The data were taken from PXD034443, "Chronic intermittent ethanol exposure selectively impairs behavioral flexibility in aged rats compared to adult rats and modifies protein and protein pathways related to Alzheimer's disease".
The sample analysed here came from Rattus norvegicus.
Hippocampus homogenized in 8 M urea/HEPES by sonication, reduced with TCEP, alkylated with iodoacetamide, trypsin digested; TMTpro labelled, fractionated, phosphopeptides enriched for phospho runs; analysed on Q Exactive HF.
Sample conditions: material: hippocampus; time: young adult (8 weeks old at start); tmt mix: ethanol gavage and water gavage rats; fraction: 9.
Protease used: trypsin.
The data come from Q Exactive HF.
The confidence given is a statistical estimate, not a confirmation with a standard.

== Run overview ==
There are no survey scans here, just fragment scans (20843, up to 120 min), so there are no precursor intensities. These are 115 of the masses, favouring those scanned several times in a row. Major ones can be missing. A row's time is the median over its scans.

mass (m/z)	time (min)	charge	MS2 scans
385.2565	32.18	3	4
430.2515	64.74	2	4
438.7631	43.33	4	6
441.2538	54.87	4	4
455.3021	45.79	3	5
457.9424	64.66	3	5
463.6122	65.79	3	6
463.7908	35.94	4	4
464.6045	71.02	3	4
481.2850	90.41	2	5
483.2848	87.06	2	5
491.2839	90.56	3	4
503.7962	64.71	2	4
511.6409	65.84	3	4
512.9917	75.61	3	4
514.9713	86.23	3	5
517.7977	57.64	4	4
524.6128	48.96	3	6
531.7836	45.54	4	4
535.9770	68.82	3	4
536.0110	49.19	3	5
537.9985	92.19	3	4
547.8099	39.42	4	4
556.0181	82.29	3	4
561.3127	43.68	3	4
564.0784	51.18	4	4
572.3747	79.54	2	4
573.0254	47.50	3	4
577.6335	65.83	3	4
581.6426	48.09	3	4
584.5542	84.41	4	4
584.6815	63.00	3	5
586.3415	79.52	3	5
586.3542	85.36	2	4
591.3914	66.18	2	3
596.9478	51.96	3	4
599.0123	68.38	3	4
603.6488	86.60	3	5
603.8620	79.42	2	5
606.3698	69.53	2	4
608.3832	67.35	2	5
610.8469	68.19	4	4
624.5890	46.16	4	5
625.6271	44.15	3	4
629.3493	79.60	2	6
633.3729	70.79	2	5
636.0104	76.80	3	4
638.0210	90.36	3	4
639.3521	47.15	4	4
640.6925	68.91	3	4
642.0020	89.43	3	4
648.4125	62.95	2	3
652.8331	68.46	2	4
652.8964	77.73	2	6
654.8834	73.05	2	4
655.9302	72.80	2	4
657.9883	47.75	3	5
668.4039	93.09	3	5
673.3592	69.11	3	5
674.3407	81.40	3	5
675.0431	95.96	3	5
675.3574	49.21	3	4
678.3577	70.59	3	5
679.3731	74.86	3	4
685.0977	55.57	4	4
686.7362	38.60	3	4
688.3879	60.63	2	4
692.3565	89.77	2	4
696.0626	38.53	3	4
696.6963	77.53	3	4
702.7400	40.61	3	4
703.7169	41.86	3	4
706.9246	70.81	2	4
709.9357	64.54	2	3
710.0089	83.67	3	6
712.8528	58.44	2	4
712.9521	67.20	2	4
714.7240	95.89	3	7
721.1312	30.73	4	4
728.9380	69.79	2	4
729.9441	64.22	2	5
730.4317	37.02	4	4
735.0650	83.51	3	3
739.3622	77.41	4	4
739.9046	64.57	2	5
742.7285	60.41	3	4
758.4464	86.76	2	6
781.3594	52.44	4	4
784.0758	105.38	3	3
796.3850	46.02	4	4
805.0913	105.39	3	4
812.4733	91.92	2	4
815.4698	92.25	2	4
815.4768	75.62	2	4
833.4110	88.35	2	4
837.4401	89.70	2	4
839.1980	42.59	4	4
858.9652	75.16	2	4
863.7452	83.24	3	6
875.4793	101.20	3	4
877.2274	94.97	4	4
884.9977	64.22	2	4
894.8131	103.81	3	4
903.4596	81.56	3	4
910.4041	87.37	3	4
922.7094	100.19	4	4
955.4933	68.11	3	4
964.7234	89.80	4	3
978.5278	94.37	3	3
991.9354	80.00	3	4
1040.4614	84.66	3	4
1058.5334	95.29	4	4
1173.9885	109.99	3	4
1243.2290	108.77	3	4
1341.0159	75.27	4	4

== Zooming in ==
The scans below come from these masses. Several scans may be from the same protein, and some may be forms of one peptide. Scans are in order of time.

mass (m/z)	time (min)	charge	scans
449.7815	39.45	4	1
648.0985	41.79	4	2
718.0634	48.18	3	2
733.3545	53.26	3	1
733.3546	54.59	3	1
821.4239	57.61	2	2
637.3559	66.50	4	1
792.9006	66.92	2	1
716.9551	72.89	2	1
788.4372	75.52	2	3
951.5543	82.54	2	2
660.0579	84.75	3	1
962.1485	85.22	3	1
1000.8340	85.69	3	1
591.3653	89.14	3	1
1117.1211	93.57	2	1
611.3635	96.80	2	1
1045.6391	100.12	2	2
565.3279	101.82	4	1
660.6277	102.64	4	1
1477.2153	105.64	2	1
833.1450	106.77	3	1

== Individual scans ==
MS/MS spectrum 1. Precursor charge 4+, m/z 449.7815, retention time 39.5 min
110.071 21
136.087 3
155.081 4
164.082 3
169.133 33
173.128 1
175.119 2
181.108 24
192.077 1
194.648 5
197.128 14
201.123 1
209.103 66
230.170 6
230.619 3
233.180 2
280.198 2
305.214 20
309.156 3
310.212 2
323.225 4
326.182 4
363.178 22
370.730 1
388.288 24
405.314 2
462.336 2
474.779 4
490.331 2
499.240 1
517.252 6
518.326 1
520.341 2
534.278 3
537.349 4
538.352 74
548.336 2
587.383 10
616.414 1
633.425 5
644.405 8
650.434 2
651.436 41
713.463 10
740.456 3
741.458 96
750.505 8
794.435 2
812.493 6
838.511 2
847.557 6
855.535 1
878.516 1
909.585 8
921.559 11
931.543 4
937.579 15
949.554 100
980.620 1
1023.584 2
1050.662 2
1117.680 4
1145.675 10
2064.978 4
Hits:
  HAPGPGK(tmtpro)PVLSK(tmtpro) (99%)
Annotated peaks: 110.071 imm H, 155.081 internal PG, 169.133 internal PV-CO, 173.128 internal LS-CO, 181.108 a2, 197.128 internal PV, 201.123 internal LS, 209.103 b2, 230.619 b5(2+), 305.214 cleaved tag, 309.156 internal PGPG, 310.212 internal PVL, 363.178 b4, 462.336 internal GK(tmtpro)-CO, 490.331 internal GK(tmtpro), 499.240 b6-H2O, 517.252 b6, 520.341 y2-H2O, 538.352 y2, 587.383 internal PGK(tmtpro), 633.425 y3-H2O, 644.405 internal GPGK(tmtpro), 651.436 y3, 741.458 internal PGPGK(tmtpro), 750.505 y4, 838.511 internal PGPGK(tmtpro)P, 847.557 y5, 921.559 a7, 931.543 b7-H2O, 949.554 b7, 1117.680 a9, 1145.675 b9

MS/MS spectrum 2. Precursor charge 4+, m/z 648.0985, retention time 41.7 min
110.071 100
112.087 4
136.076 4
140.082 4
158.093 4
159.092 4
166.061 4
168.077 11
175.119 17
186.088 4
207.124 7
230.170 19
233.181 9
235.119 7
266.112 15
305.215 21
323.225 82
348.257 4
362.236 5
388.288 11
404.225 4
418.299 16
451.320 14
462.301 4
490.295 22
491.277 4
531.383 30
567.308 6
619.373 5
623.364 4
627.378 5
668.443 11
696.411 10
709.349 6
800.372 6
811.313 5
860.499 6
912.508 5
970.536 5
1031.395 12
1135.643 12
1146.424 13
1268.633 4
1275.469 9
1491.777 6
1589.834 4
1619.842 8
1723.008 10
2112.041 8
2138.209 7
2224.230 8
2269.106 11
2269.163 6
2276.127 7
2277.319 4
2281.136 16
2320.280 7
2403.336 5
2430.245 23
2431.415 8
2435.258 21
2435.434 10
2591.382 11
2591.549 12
Hits: not identified

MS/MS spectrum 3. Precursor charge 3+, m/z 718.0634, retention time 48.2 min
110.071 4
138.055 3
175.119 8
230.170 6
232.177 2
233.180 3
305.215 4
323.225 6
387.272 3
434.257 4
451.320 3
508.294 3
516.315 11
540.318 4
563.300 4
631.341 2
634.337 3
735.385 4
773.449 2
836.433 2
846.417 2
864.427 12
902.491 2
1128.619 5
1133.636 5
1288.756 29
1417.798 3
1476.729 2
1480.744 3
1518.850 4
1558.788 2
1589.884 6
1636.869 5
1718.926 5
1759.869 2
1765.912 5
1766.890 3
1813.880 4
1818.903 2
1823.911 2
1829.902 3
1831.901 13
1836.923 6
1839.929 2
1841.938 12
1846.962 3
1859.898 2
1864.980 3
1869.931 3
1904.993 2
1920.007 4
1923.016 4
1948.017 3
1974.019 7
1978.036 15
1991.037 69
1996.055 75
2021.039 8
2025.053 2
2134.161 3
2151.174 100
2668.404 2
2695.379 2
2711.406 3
Hits:
  (tmtpro)-EEATEPQK(tmtpro)DEVLR (99%)
Annotated peaks: 175.119 y1, 305.215 cleaved tag, 387.272 y3, 434.257 b1, 516.315 y4, 563.300 b2, 631.341 y5, 634.337 b3, 735.385 b4, 773.449 internal PQK(tmtpro)D, 836.433 a5, 846.417 b5-H2O, 864.427 b5, 902.491 internal PQK(tmtpro)DE, 1288.756 y8, 1417.798 y9, 1518.850 y10, 1589.884 y11, 1636.869 b9, 1718.926 y12, 1765.912 b10, 1846.962 b11-H2O, 1864.980 b11

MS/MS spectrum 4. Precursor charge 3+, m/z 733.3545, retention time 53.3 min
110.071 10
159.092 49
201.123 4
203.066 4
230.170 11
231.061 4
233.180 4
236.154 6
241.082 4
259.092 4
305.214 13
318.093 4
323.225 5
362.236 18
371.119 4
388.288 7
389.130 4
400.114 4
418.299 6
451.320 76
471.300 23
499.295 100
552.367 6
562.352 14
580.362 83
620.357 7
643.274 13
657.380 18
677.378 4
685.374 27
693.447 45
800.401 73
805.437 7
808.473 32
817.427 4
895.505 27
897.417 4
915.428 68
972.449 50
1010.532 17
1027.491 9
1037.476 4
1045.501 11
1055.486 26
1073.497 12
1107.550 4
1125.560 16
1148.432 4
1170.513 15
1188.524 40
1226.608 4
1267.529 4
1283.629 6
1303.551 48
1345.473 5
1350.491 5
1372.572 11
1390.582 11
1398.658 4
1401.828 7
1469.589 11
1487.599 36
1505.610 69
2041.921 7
Hits:
  (tmtpro)-GHWDDGTN(deam)DSDLEK(tmtpro) (99%)
Annotated peaks: 110.071 imm H, 159.092 imm W, 203.066 internal DS, 231.061 internal DD, 305.214 cleaved tag, 318.093 internal N(deam)DS, 362.236 b1, 389.130 internal DDGT, 451.320 y1, 471.300 a2, 499.295 b2, 562.352 y2-H2O, 580.362 y2, 643.274 b9-H2O(2+), 657.380 a3, 685.374 b3, 693.447 y3, 800.401 b4, 808.473 y4, 895.505 y5, 897.417 b5-H2O, 915.428 b5, 972.449 b6, 1010.532 y6, 1045.501 a7, 1055.486 b7-H2O, 1073.497 b7, 1107.550 y7-H2O, 1125.560 y7, 1170.513 b8-H2O, 1188.524 b8, 1226.608 y8, 1283.629 y9, 1303.551 b9, 1372.572 b10-H2O, 1390.582 b10, 1398.658 y10, 1487.599 b11-H2O, 1505.610 b11

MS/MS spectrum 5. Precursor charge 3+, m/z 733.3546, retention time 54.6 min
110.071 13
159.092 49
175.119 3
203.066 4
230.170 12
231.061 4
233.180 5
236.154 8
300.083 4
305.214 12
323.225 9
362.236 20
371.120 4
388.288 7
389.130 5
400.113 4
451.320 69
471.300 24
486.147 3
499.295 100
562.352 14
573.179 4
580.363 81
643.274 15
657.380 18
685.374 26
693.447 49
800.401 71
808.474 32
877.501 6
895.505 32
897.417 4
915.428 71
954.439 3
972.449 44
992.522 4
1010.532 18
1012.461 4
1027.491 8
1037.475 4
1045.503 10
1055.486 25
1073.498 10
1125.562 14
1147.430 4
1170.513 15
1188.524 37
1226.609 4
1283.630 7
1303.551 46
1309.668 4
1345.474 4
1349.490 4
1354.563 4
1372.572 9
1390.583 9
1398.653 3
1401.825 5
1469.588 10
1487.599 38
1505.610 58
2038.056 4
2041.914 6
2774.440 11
The same precursor as scan 4. The peaks in common include that scan's y3, y4, y5, y6, y7, y8, y9 and y10.
Hits:
  (tmtpro)-GHWDDGTN(deam)DSDLEK(tmtpro) (99%)
Annotated peaks: 110.071 imm H, 159.092 imm W, 203.066 internal DS, 231.061 internal DD, 305.214 cleaved tag, 362.236 b1, 389.130 internal DDGT, 451.320 y1, 471.300 a2, 499.295 b2, 562.352 y2-H2O, 580.363 y2, 643.274 b9-H2O(2+), 657.380 a3, 685.374 b3, 693.447 y3, 800.401 b4, 808.474 y4, 877.501 y5-H2O, 895.505 y5, 897.417 b5-H2O, 915.428 b5, 954.439 b6-H2O, 972.449 b6, 992.522 y6-H2O, 1010.532 y6, 1045.503 a7, 1055.486 b7-H2O, 1073.498 b7, 1125.562 y7, 1170.513 b8-H2O, 1188.524 b8, 1226.609 y8, 1283.630 y9, 1303.551 b9, 1372.572 b10-H2O, 1390.583 b10, 1398.653 y10, 1487.599 b11-H2O, 1505.610 b11

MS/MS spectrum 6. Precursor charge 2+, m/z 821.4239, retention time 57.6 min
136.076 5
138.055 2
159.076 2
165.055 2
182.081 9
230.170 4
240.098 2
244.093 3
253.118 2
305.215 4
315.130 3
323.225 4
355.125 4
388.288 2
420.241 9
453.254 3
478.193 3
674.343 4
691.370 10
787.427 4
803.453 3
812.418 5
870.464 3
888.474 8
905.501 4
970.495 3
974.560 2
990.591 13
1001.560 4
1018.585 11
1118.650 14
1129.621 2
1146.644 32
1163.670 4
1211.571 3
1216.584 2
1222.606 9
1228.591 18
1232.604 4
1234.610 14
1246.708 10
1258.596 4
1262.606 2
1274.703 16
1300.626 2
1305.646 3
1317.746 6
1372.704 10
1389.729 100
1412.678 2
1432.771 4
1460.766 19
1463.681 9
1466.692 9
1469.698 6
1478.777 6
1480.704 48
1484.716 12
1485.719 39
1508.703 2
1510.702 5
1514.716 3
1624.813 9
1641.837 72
Hits:
  (tmtpro)-DRDITLQQDAY (99%)
Annotated peaks: 136.076 imm Y, 182.081 y1, 244.093 internal QD, 253.118 y2, 305.215 cleaved tag, 315.130 internal QDA, 420.241 b1, 453.254 b5(2+), 478.193 y4-H2O, 674.343 b3-NH3, 691.370 b3, 787.427 b4-NH3, 812.418 prec-H2O(2+), 888.474 b5-NH3, 905.501 b5, 990.591 a6, 1001.560 b6-NH3, 1018.585 b6, 1118.650 a7, 1129.621 b7-NH3, 1146.644 b7, 1222.606 y10, 1246.708 a8, 1274.703 b8, 1372.704 b9-NH3, 1389.729 b9, 1432.771 a10, 1460.766 b10, 1641.837 prec

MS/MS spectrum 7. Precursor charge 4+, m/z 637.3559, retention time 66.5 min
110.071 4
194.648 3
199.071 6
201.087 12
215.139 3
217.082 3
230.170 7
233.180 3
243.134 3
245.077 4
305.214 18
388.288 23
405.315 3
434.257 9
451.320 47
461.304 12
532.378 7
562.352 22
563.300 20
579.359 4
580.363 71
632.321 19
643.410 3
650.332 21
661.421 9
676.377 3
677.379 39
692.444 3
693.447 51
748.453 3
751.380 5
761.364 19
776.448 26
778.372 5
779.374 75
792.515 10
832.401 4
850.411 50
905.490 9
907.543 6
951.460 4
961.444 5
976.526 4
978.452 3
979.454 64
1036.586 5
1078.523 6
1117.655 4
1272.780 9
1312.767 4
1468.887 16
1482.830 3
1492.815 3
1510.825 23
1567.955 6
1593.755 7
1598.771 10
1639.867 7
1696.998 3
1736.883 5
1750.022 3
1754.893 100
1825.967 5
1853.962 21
Hits:
  (tmtpro)-EESEAEVK(tmtpro)EDVIEK(tmtpro) (99%)
Annotated peaks: 199.071 internal ES-H2O, 201.087 internal EA, 215.139 internal IE-CO, 217.082 internal ES, 243.134 internal IE, 245.077 internal ED, 305.214 cleaved tag, 434.257 b1, 451.320 y1, 532.378 internal VK(tmtpro), 562.352 y2-H2O, 563.300 b2, 580.363 y2, 632.321 b3-H2O, 643.410 internal EVK(tmtpro)-H2O, 650.332 b3, 661.421 internal EVK(tmtpro), 677.379 internal K(tmtpro)ED, 693.447 y3, 751.380 a4, 761.364 b4-H2O, 776.448 internal VK(tmtpro)ED, 779.374 b4, 792.515 y4, 832.401 b5-H2O, 850.411 b5, 907.543 y5, 951.460 a6, 961.444 b6-H2O, 979.454 b6, 1036.586 y6, 1078.523 b7, 1468.887 y7, 1482.830 a8, 1492.815 b8-H2O, 1510.825 b8, 1567.955 y8, 1639.867 b9, 1696.998 y9, 1736.883 b10-H2O, 1750.022 y10-H2O, 1754.893 b10, 1825.967 a11, 1853.962 b11

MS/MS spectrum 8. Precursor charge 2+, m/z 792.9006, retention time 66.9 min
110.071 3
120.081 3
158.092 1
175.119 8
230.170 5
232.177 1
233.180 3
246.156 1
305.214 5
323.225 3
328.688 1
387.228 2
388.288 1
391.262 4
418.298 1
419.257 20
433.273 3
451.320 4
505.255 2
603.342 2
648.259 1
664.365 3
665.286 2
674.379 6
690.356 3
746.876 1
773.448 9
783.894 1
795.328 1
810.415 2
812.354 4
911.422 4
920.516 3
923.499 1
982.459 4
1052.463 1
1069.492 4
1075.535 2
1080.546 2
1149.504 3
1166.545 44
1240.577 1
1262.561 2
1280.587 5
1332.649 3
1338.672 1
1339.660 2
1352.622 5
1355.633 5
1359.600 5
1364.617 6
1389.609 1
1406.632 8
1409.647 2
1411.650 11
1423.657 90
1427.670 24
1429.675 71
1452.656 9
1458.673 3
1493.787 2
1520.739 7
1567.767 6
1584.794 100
Hits:
  (tmtpro)-NPSAVFC(cam)C(cam)VAR (99%)
Annotated peaks: 120.081 imm F, 158.092 y1-NH3, 175.119 y1, 246.156 y2, 305.214 cleaved tag, 391.262 a1, 419.257 b1, 505.255 y4, 603.342 b3, 648.259 y5-NH3, 665.286 y5, 674.379 b4, 773.448 b5, 783.894 prec-H2O(2+), 795.328 y6-NH3, 812.354 y6, 911.422 y7, 920.516 b6, 982.459 y8, 1052.463 y9-NH3, 1069.492 y9, 1080.546 b7, 1166.545 y10, 1240.577 b8, 1584.794 prec

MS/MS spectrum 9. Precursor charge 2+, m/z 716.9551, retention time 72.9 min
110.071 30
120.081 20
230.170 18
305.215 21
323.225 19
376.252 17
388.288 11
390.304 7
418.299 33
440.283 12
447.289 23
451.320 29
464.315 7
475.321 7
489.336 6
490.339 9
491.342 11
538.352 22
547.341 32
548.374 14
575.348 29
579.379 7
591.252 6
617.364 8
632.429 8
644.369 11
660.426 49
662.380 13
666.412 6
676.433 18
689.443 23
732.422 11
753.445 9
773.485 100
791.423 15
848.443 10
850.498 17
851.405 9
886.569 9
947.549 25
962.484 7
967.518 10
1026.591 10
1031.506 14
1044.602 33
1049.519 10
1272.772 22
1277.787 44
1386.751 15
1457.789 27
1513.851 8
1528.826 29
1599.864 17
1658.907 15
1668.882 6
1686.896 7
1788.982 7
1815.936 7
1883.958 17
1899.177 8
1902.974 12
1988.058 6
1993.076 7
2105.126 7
Hits:
  (tmtpro)-LELPPGAK(tmtpro) (99%)
Annotated peaks: 305.215 cleaved tag, 390.304 a1, 418.299 b1, 451.320 y1, 547.341 b2, 579.379 y3, 632.429 a3, 660.426 b3, 676.433 y4, 773.485 y5, 886.569 y6

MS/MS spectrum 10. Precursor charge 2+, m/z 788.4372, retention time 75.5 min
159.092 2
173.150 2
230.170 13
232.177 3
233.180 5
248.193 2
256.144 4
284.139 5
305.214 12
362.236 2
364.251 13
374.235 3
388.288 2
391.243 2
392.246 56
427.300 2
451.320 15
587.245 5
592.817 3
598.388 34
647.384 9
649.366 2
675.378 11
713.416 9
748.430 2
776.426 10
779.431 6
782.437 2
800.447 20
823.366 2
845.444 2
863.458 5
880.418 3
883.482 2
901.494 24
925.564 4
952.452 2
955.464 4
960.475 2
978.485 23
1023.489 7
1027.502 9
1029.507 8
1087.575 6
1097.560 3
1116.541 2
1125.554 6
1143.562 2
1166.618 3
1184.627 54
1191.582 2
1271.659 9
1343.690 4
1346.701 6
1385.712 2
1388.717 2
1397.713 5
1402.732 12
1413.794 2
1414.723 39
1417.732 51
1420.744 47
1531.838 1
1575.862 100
Hits:
  (tmtpro)-SPWTSDFK(tmtpro) (99%)
Annotated peaks: 159.092 imm W, 256.144 internal PW-CO, 284.139 internal PW, 305.214 cleaved tag, 364.251 a1, 392.246 b1, 451.320 y1, 587.245 internal PWTSD, 592.817 y7(2+), 598.388 y2, 647.384 a3, 675.378 b3, 713.416 y3, 748.430 a4, 776.426 b4, 779.431 prec-H2O(2+), 782.437 y4-H2O, 800.447 y4, 845.444 b5-H2O, 863.458 b5, 883.482 y5-H2O, 901.494 y5, 960.475 b6-H2O, 978.485 b6, 1087.575 y6, 1097.560 a7, 1125.554 b7, 1166.618 y7-H2O, 1184.627 y7, 1575.862 prec

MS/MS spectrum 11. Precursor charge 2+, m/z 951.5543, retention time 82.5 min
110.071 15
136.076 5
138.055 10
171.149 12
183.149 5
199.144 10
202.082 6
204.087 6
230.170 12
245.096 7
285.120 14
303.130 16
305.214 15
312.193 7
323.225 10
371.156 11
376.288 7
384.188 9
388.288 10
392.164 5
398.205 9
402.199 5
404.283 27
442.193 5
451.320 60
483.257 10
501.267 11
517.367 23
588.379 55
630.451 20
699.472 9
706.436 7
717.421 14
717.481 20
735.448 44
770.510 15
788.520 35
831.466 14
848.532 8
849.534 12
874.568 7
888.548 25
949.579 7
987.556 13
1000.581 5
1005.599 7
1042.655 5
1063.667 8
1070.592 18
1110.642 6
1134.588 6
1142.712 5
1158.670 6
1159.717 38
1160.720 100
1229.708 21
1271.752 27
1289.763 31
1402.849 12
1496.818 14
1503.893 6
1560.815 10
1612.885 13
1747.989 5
Hits:
  VVSNTIEPLTLFHK(tmtpro) (99%)
Annotated peaks: 110.071 imm H, 171.149 a2, 199.144 b2, 285.120 internal SNT-H2O, 303.130 internal SNT, 305.214 cleaved tag, 312.193 internal PLT, 402.199 internal VSNT, 451.320 y1, 483.257 b5-H2O, 501.267 b5, 588.379 y2, 735.448 y3, 848.532 y4, 949.579 y5, 1159.717 y7

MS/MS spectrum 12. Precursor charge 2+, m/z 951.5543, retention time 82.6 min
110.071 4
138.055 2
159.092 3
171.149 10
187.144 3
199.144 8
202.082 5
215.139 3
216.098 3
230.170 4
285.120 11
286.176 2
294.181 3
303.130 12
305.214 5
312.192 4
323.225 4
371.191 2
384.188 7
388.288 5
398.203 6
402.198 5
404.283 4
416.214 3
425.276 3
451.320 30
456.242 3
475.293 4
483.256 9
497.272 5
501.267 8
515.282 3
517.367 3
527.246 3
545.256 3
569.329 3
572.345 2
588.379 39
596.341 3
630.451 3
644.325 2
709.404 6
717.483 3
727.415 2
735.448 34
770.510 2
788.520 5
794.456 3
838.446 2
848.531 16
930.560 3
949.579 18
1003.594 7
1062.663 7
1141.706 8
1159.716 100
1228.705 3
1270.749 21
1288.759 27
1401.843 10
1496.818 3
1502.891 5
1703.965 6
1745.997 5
Same precursor as scan 11 and at about the same time. The peaks in common include scan 11's b2, b5, y1, y2, y3, y4, y5 and y7.
Hits:
  VVSNTIEPLTLFHK(tmtpro) (99%)
Annotated peaks: 110.071 imm H, 171.149 a2, 187.144 internal TI-CO, 199.144 b2, 202.082 internal SN, 215.139 internal TI, 216.098 internal NT, 285.120 internal SNT-H2O, 286.176 b3, 294.181 internal PLT-H2O, 303.130 internal SNT, 305.214 cleaved tag, 312.192 internal PLT, 402.198 internal VSNT, 416.214 internal SNTI, 425.276 internal PLTL, 451.320 y1, 475.293 internal LTLF, 483.256 b5-H2O, 501.267 b5, 572.345 internal PLTLF, 588.379 y2, 596.341 b6-H2O, 709.404 internal PLTLFH, 735.448 y3, 848.531 y4, 949.579 y5, 1062.663 y6, 1141.706 y7-H2O, 1159.716 y7, 1270.749 y8-H2O, 1288.759 y8, 1401.843 y9, 1502.891 y10, 1703.965 y12

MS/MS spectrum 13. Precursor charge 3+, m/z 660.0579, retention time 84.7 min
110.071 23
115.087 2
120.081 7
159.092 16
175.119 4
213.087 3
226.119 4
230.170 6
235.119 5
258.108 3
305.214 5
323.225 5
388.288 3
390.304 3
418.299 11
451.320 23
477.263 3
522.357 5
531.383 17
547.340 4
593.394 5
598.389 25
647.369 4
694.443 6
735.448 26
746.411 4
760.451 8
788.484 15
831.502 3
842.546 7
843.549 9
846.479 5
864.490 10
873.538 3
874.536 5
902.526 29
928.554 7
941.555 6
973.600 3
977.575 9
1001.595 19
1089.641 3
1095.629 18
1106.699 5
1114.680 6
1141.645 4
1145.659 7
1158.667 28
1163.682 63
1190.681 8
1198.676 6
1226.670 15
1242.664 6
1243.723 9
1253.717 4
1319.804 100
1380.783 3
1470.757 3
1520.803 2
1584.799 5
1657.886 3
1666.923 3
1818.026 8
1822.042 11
Hits:
  (tmtpro)-LIQENVLEHFK(tmtpro) (99%)
Annotated peaks: 110.071 imm H, 120.081 imm F, 305.214 cleaved tag, 390.304 a1, 418.299 b1, 451.320 y1, 531.383 b2, 598.389 y2, 735.448 y3, 788.484 b4, 846.479 y4-H2O, 864.490 y4, 874.536 a5, 902.526 b5, 973.600 a6, 977.575 y5, 1001.595 b6, 1114.680 b7, 1190.681 y7, 1243.723 b8, 1380.783 b9

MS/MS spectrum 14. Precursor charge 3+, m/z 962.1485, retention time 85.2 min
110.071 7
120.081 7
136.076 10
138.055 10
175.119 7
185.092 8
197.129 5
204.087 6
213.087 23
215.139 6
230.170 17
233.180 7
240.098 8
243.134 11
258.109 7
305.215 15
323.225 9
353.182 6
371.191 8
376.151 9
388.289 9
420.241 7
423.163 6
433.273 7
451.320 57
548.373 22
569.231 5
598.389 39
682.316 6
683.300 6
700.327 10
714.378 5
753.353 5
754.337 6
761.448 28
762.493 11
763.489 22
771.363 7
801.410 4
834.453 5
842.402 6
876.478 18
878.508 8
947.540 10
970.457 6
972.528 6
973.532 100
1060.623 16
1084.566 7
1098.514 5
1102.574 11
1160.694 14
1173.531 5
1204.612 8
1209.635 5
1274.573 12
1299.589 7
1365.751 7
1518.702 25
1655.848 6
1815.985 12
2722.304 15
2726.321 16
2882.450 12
Hits:
  IEGGTGNAAAQQNSLEQLEPDYFK(tmtpro) (99%)
Annotated peaks: 120.081 imm F, 136.076 imm Y, 185.092 internal PD-CO, 213.087 internal PD, 215.139 a2, 240.098 internal EQ-H2O, 243.134 b2, 258.109 internal EQ, 305.215 cleaved tag, 353.182 internal LEQ-H2O, 371.191 internal LEQ, 376.151 internal PDY, 451.320 y1, 598.389 y2, 682.316 b8-H2O, 683.300 b8-NH3, 700.327 b8, 753.353 b9-H2O, 754.337 b9-NH3, 761.448 y3, 771.363 b9, 842.402 b10, 876.478 y4, 970.457 b11, 973.532 y5, 1084.566 y6-H2O, 1098.514 b12, 1102.574 y6, 1299.589 b14, 1655.848 y11-NH3

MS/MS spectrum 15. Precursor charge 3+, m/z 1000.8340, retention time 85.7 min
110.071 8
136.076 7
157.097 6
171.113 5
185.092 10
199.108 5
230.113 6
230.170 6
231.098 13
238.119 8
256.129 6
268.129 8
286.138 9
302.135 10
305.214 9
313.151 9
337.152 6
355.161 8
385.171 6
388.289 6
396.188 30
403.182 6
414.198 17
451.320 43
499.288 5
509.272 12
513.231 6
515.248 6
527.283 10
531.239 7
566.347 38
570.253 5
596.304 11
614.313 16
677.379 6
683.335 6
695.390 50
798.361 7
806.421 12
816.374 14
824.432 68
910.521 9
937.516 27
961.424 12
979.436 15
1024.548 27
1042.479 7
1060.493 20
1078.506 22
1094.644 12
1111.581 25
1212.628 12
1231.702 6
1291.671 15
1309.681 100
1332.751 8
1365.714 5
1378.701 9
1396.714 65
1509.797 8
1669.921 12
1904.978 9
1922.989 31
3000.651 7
Hits:
  TEATQGLDYVPSAGTISPTSSLEEDK(tmtpro) (99%)
Annotated peaks: 136.076 imm Y, 157.097 internal PS-CO, 171.113 internal GL, 185.092 internal PS, 199.108 internal PT, 230.113 internal TQ, 231.098 b2, 238.119 internal PSA-H2O, 256.129 internal PSA, 286.138 internal GLD, 302.135 b3, 305.214 cleaved tag, 313.151 internal PSAG, 385.171 b4-H2O, 403.182 b4, 414.198 internal QGLD, 451.320 y1, 513.231 b5-H2O, 527.283 internal PSAGTI, 531.239 b5, 566.347 y2, 570.253 b6-H2O, 677.379 y3-H2O, 683.335 b7-H2O, 695.390 y3, 798.361 b8-H2O, 806.421 y4-H2O, 816.374 b8, 824.432 y4, 937.516 y5, 961.424 b9-H2O, 979.436 b9, 1024.548 y6, 1060.493 b10-H2O, 1078.506 b10, 1111.581 y7, 1212.628 y8, 1291.671 y9-H2O, 1309.681 y9, 1378.701 y10-H2O, 1396.714 y10, 1509.797 y11, 1904.978 y16-H2O, 1922.989 y16

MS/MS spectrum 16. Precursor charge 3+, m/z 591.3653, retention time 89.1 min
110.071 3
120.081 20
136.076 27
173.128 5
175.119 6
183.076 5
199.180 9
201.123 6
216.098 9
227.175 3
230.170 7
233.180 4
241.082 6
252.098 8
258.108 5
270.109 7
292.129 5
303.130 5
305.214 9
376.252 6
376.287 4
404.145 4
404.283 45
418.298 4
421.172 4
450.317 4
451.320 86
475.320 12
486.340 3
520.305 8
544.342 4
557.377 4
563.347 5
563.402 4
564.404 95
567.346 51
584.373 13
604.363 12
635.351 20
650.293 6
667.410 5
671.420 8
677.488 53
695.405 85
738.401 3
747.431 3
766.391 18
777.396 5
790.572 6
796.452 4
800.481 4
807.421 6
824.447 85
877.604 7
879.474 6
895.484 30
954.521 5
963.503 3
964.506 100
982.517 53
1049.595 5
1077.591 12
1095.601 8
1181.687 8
Hits:
  (tmtpro)-VYQEASIILK(tmtpro) (99%)
Annotated peaks: 136.076 imm Y, 173.128 internal SI-CO, 199.180 internal II-CO, 201.123 internal SI, 227.175 internal II, 258.108 internal QE, 292.129 internal YQ, 305.214 cleaved tag, 376.287 a1, 404.283 b1, 421.172 internal YQE, 451.320 y1, 564.404 y2, 567.346 b2, 667.410 a3, 677.488 y3, 695.405 b3, 790.572 y4, 796.452 a4, 807.421 b4-NH3, 824.447 b4, 877.604 y5, 895.484 b5, 954.521 a6, 964.506 b6-H2O, 982.517 b6, 1077.591 b7-H2O, 1095.601 b7

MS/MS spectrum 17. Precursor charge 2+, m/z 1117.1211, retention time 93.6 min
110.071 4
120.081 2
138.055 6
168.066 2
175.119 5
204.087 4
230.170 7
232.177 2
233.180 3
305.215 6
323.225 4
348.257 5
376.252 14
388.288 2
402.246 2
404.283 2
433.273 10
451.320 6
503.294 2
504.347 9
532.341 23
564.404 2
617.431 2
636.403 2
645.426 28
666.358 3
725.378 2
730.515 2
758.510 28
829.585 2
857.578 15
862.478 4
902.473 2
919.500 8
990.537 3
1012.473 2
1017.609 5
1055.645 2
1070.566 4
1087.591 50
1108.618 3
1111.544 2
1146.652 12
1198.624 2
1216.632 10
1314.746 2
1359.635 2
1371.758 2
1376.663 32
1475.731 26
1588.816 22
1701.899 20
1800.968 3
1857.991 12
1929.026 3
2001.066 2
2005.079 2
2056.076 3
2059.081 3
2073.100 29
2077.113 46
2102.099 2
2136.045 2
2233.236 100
Hits:
  (tmtpro)-AGVLLVC(cam)EPAGPVYTGGLR (99%)
Annotated peaks: 175.119 y1, 305.215 cleaved tag, 348.257 a1, 376.252 b1, 402.246 y4, 433.273 b2, 503.294 y5, 504.347 a3, 532.341 b3, 617.431 a4, 645.426 b4, 666.358 y6, 730.515 a5, 758.510 b5, 829.585 a6, 857.578 b6, 862.478 y8, 902.473 y9-NH3, 919.500 y9, 990.537 y10, 1017.609 b7, 1070.566 y11-NH3, 1087.591 y11, 1146.652 b8, 1198.624 y12-H2O, 1216.632 y12, 1314.746 b10, 1359.635 y13-NH3, 1371.758 b11, 1376.663 y13, 1475.731 y14, 1588.816 y15, 1701.899 y16, 1800.968 y17, 1857.991 y18, 2233.236 prec

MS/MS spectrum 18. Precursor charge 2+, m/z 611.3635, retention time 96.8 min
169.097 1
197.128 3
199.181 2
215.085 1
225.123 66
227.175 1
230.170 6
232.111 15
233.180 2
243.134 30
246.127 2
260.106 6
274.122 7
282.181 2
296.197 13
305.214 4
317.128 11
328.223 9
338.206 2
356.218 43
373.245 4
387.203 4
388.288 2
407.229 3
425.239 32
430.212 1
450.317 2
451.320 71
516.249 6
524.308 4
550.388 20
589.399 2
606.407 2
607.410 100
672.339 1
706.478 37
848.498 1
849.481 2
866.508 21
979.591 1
Hits:
  (ac)-SLLC(cam)VGVK(tmtpro) (99%)
Annotated peaks: 199.181 internal LL-CO, 225.123 b2-H2O, 227.175 internal LL, 232.111 internal C(cam)V-CO, 243.134 b2, 246.127 internal LC(cam)-CO, 260.106 internal C(cam)V, 274.122 internal LC(cam), 305.214 cleaved tag, 317.128 internal C(cam)VG, 328.223 a3, 338.206 b3-H2O, 356.218 b3, 387.203 internal LLC(cam), 430.212 internal LC(cam)VG, 451.320 y1, 516.249 b4, 550.388 y2, 589.399 y3-H2O, 607.410 y3, 672.339 b6, 706.478 y4, 849.481 y5-NH3, 866.508 y5, 979.591 y6

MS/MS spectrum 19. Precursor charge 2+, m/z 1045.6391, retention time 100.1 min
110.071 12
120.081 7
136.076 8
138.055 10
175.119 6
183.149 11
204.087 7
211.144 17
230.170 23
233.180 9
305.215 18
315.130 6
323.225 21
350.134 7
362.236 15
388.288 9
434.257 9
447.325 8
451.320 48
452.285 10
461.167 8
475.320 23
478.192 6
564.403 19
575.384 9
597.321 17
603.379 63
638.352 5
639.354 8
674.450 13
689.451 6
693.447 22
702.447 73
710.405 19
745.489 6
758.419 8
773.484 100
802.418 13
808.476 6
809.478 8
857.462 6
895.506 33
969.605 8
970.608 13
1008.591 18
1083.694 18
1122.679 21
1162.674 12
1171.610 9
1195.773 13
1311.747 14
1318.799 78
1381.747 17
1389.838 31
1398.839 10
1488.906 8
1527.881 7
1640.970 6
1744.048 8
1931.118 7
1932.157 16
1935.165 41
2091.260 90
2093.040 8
Hits:
  (tmtpro)-GLQVAPVLLSDELK(tmtpro) (99%)
Annotated peaks: 305.215 cleaved tag, 362.236 b1, 447.325 a2, 451.320 y1, 475.320 b2, 564.403 y2, 575.384 a3, 603.379 b3, 674.450 a4, 693.447 y3, 702.447 b4, 745.489 a5, 773.484 b5, 808.476 y4, 895.506 y5, 969.605 b7, 1008.591 y6, 1195.773 b9
Likely interfering peptide: (tmtpro)-EYLPIGGLADFC(cam)K(tmtpro) (2+, m/z 1046.08): 597.321 b2, 710.405 b3, 758.419 y3, 1171.610 y8, 1381.747 y10

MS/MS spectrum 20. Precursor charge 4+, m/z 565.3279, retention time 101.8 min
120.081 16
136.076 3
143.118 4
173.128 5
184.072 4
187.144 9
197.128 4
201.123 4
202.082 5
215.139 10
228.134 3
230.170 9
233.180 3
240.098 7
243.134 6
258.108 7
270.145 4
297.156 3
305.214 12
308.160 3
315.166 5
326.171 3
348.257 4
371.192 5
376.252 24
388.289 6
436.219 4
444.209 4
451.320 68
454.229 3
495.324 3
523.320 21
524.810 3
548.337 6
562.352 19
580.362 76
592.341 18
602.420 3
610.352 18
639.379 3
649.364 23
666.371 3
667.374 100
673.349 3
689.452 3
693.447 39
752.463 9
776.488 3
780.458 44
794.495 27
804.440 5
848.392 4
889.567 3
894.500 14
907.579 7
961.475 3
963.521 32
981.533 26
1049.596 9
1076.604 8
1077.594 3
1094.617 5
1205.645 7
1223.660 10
Hits:
  (tmtpro)-AFSGLNSLEQLTLEK(tmtpro) (99%)
Annotated peaks: 120.081 imm F, 173.128 internal SL-CO, 184.072 internal NS-H2O, 187.144 internal LT-CO, 197.128 internal LT-H2O, 201.123 internal SL, 202.082 internal NS, 215.139 internal LT, 228.134 internal LN, 240.098 internal EQ-H2O, 243.134 internal LE, 258.108 internal EQ, 297.156 internal LNS-H2O, 305.214 cleaved tag, 315.166 internal LNS, 348.257 a1, 371.192 internal LEQ, 376.252 b1, 444.209 internal NSLE, 451.320 y1, 495.324 a2, 523.320 b2, 562.352 y2-H2O, 580.362 y2, 592.341 b3-H2O, 610.352 b3, 639.379 y8(2+), 649.364 b4-H2O, 667.374 b4, 693.447 y3, 752.463 a5, 776.488 y4-H2O, 780.458 b5, 794.495 y4, 889.567 y5-H2O, 894.500 b6, 907.579 y5, 963.521 b7-H2O, 981.533 b7, 1076.604 b8-H2O, 1077.594 b8-NH3, 1094.617 b8, 1205.645 b9-H2O, 1223.660 b9

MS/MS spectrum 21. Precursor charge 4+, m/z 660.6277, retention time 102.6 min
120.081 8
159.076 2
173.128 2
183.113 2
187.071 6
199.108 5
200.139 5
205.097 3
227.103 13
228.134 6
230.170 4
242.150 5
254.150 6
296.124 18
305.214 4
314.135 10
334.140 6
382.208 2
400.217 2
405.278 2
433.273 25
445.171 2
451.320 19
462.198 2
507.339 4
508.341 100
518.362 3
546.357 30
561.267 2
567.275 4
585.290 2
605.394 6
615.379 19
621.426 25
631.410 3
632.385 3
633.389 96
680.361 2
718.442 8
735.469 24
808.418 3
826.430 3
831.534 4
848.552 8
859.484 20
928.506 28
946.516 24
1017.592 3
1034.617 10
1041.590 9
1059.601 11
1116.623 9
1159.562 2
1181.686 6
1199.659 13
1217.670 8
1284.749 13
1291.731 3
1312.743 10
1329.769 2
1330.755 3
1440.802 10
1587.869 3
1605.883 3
Hits:
  (tmtpro)-QLSPESLGTLQFGELNLGK(tmtpro) (99%)
Annotated peaks: 120.081 imm F, 159.076 internal GT, 187.071 internal GE, 199.108 internal PE-CO, 200.139 internal LN-CO, 205.097 internal FG, 227.103 internal PE, 228.134 internal LN, 242.150 internal LQ, 296.124 internal SPE-H2O, 305.214 cleaved tag, 314.135 internal SPE, 334.140 internal FGE, 400.217 internal GTLQ, 405.278 a1, 433.273 b1, 451.320 y1, 462.198 internal QFGE, 508.341 y2, 518.362 a2, 546.357 b2, 585.290 internal PESLGT, 605.394 a3, 615.379 b3-H2O, 621.426 y3, 633.389 b3, 718.442 y4-NH3, 735.469 y4, 831.534 y5-NH3, 848.552 y5, 859.484 b5, 928.506 b6-H2O, 946.516 b6, 1017.592 y7-NH3, 1034.617 y7, 1041.590 b7-H2O, 1059.601 b7, 1116.623 b8, 1181.686 y8, 1199.659 b9-H2O, 1217.670 b9, 1291.731 y9-H2O, 1312.743 b10-H2O, 1330.755 b10, 1440.802 b11-H2O, 1587.869 b12-H2O, 1605.883 b12

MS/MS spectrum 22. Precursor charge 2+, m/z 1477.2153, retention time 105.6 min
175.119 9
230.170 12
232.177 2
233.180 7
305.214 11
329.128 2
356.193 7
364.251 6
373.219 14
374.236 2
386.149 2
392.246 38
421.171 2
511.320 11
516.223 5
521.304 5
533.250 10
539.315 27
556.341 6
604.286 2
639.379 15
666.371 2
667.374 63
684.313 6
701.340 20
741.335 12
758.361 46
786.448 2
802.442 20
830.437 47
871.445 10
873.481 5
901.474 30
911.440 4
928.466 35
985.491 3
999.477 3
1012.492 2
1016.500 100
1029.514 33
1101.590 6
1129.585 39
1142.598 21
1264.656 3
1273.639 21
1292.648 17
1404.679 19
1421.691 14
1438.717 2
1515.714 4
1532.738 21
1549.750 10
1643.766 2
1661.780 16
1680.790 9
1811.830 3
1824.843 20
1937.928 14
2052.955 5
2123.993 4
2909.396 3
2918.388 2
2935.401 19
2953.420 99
Hits:
  (tmtpro)-SFQYADIYEQMMLTGLGPAC(cam)PTR (99%)
Annotated peaks: 175.119 y1, 305.214 cleaved tag, 329.128 internal PAC(cam), 356.193 y3-NH3, 364.251 a1, 373.219 y3, 386.149 internal GPAC(cam), 392.246 b1, 421.171 internal YEQ, 511.320 a2, 516.223 y4-NH3, 521.304 b2-H2O, 533.250 y4, 539.315 b2, 604.286 y5, 639.379 a3, 667.374 b3, 684.313 y6-NH3, 701.340 y6, 741.335 y7-NH3, 758.361 y7, 802.442 a4, 830.437 b4, 871.445 y8, 873.481 a5, 901.474 b5, 911.440 y9-NH3, 928.466 y9, 999.477 b6-NH3, 1012.492 y10-NH3, 1016.500 b6, 1029.514 y10, 1101.590 a7, 1129.585 b7, 1142.598 y11, 1264.656 a8, 1273.639 y12, 1292.648 b8, 1404.679 y13, 1421.691 b9, 1515.714 y14-NH3, 1532.738 y14, 1549.750 b10, 1643.766 y15-H2O, 1661.780 y15, 1680.790 b11, 1811.830 b12, 1824.843 y16, 1937.928 y17, 2052.955 y18, 2123.993 y19, 2953.420 prec

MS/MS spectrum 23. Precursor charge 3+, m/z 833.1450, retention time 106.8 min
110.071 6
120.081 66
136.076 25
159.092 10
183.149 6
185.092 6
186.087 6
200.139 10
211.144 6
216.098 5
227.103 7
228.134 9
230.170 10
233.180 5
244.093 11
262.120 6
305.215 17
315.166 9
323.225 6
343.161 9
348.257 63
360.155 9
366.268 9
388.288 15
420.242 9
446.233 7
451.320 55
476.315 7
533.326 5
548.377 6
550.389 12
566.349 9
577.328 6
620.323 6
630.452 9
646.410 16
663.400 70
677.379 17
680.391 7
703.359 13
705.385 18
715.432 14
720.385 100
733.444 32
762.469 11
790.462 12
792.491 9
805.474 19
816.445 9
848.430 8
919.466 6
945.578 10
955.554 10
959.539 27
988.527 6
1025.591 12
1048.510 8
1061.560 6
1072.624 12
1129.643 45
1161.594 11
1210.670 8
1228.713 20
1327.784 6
Hits:
  (tmtpro)-N(deam)LISPELGVVFFNVPDK(tmtpro) (99%)
Annotated peaks: 120.081 imm F, 305.215 cleaved tag, 420.242 b1, 451.320 y1, 533.326 b2, 566.349 y2, 646.410 b3, 663.400 y3, 715.432 b4-H2O, 733.444 b4, 762.469 y4, 959.539 b6, 1072.624 b7, 1129.643 b8, 1228.713 b9, 1327.784 b10

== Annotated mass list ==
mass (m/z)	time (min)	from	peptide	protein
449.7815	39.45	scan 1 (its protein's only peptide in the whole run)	HAPGPGK(tmtpro)PVLSK(tmtpro)	Amer2 (rests on one peptide)
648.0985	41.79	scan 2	unassigned	-
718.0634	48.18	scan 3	(tmtpro)-EEATEPQK(tmtpro)DEVLR	Map1a
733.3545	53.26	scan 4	(tmtpro)-GHWDDGTN(deam)DSDLEK(tmtpro)	Map1a
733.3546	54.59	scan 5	(tmtpro)-GHWDDGTN(deam)DSDLEK(tmtpro)	Map1a
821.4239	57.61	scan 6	(tmtpro)-DRDITLQQDAY	Map1a
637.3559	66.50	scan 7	(tmtpro)-EESEAEVK(tmtpro)EDVIEK(tmtpro)	Map1a
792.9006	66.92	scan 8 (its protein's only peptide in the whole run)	(tmtpro)-NPSAVFC(cam)C(cam)VAR	Ggct (rests on one peptide)
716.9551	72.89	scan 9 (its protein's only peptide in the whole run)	(tmtpro)-LELPPGAK(tmtpro)	Nhlrc2 (rests on one peptide)
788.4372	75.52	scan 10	(tmtpro)-SPWTSDFK(tmtpro)	Map1a
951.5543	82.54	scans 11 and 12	VVSNTIEPLTLFHK(tmtpro)	Map1a
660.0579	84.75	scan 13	(tmtpro)-LIQENVLEHFK(tmtpro)	Mmaa
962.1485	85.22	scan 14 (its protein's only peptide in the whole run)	IEGGTGNAAAQQNSLEQLEPDYFK(tmtpro)	Ebag9 (rests on one peptide)
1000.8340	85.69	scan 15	TEATQGLDYVPSAGTISPTSSLEEDK(tmtpro)	Map1a
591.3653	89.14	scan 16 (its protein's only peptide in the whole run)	(tmtpro)-VYQEASIILK(tmtpro)	Atp8a2 (rests on one peptide)
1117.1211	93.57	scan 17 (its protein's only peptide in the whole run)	(tmtpro)-AGVLLVC(cam)EPAGPVYTGGLR	Lipt2 (rests on one peptide)
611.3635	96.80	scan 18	(ac)-SLLC(cam)VGVK(tmtpro)	Unc13a
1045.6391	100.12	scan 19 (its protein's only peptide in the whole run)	(tmtpro)-GLQVAPVLLSDELK(tmtpro)	Mvd (rests on one peptide)
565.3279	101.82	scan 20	(tmtpro)-AFSGLNSLEQLTLEK(tmtpro)	Lingo1
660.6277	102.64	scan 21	(tmtpro)-QLSPESLGTLQFGELNLGK(tmtpro)	Map1a
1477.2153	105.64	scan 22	(tmtpro)-SFQYADIYEQMMLTGLGPAC(cam)PTR	Map1a
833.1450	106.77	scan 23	(tmtpro)-N(deam)LISPELGVVFFNVPDK(tmtpro)	Map1a

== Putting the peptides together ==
- Scans 3, 4, 5, 6, 7, 10, 11, 12, 15, 21, 22 and 23: 10 peptides of Microtubule-associated protein 1A (Map1a, P34926). These scans cover residues 126-142, 179-192, 641-654, 878-903, 1115-1127, 1204-1222, 1653-1663, 1715-1722, 1930-1952 and 2068-2081 of its 2774 residues.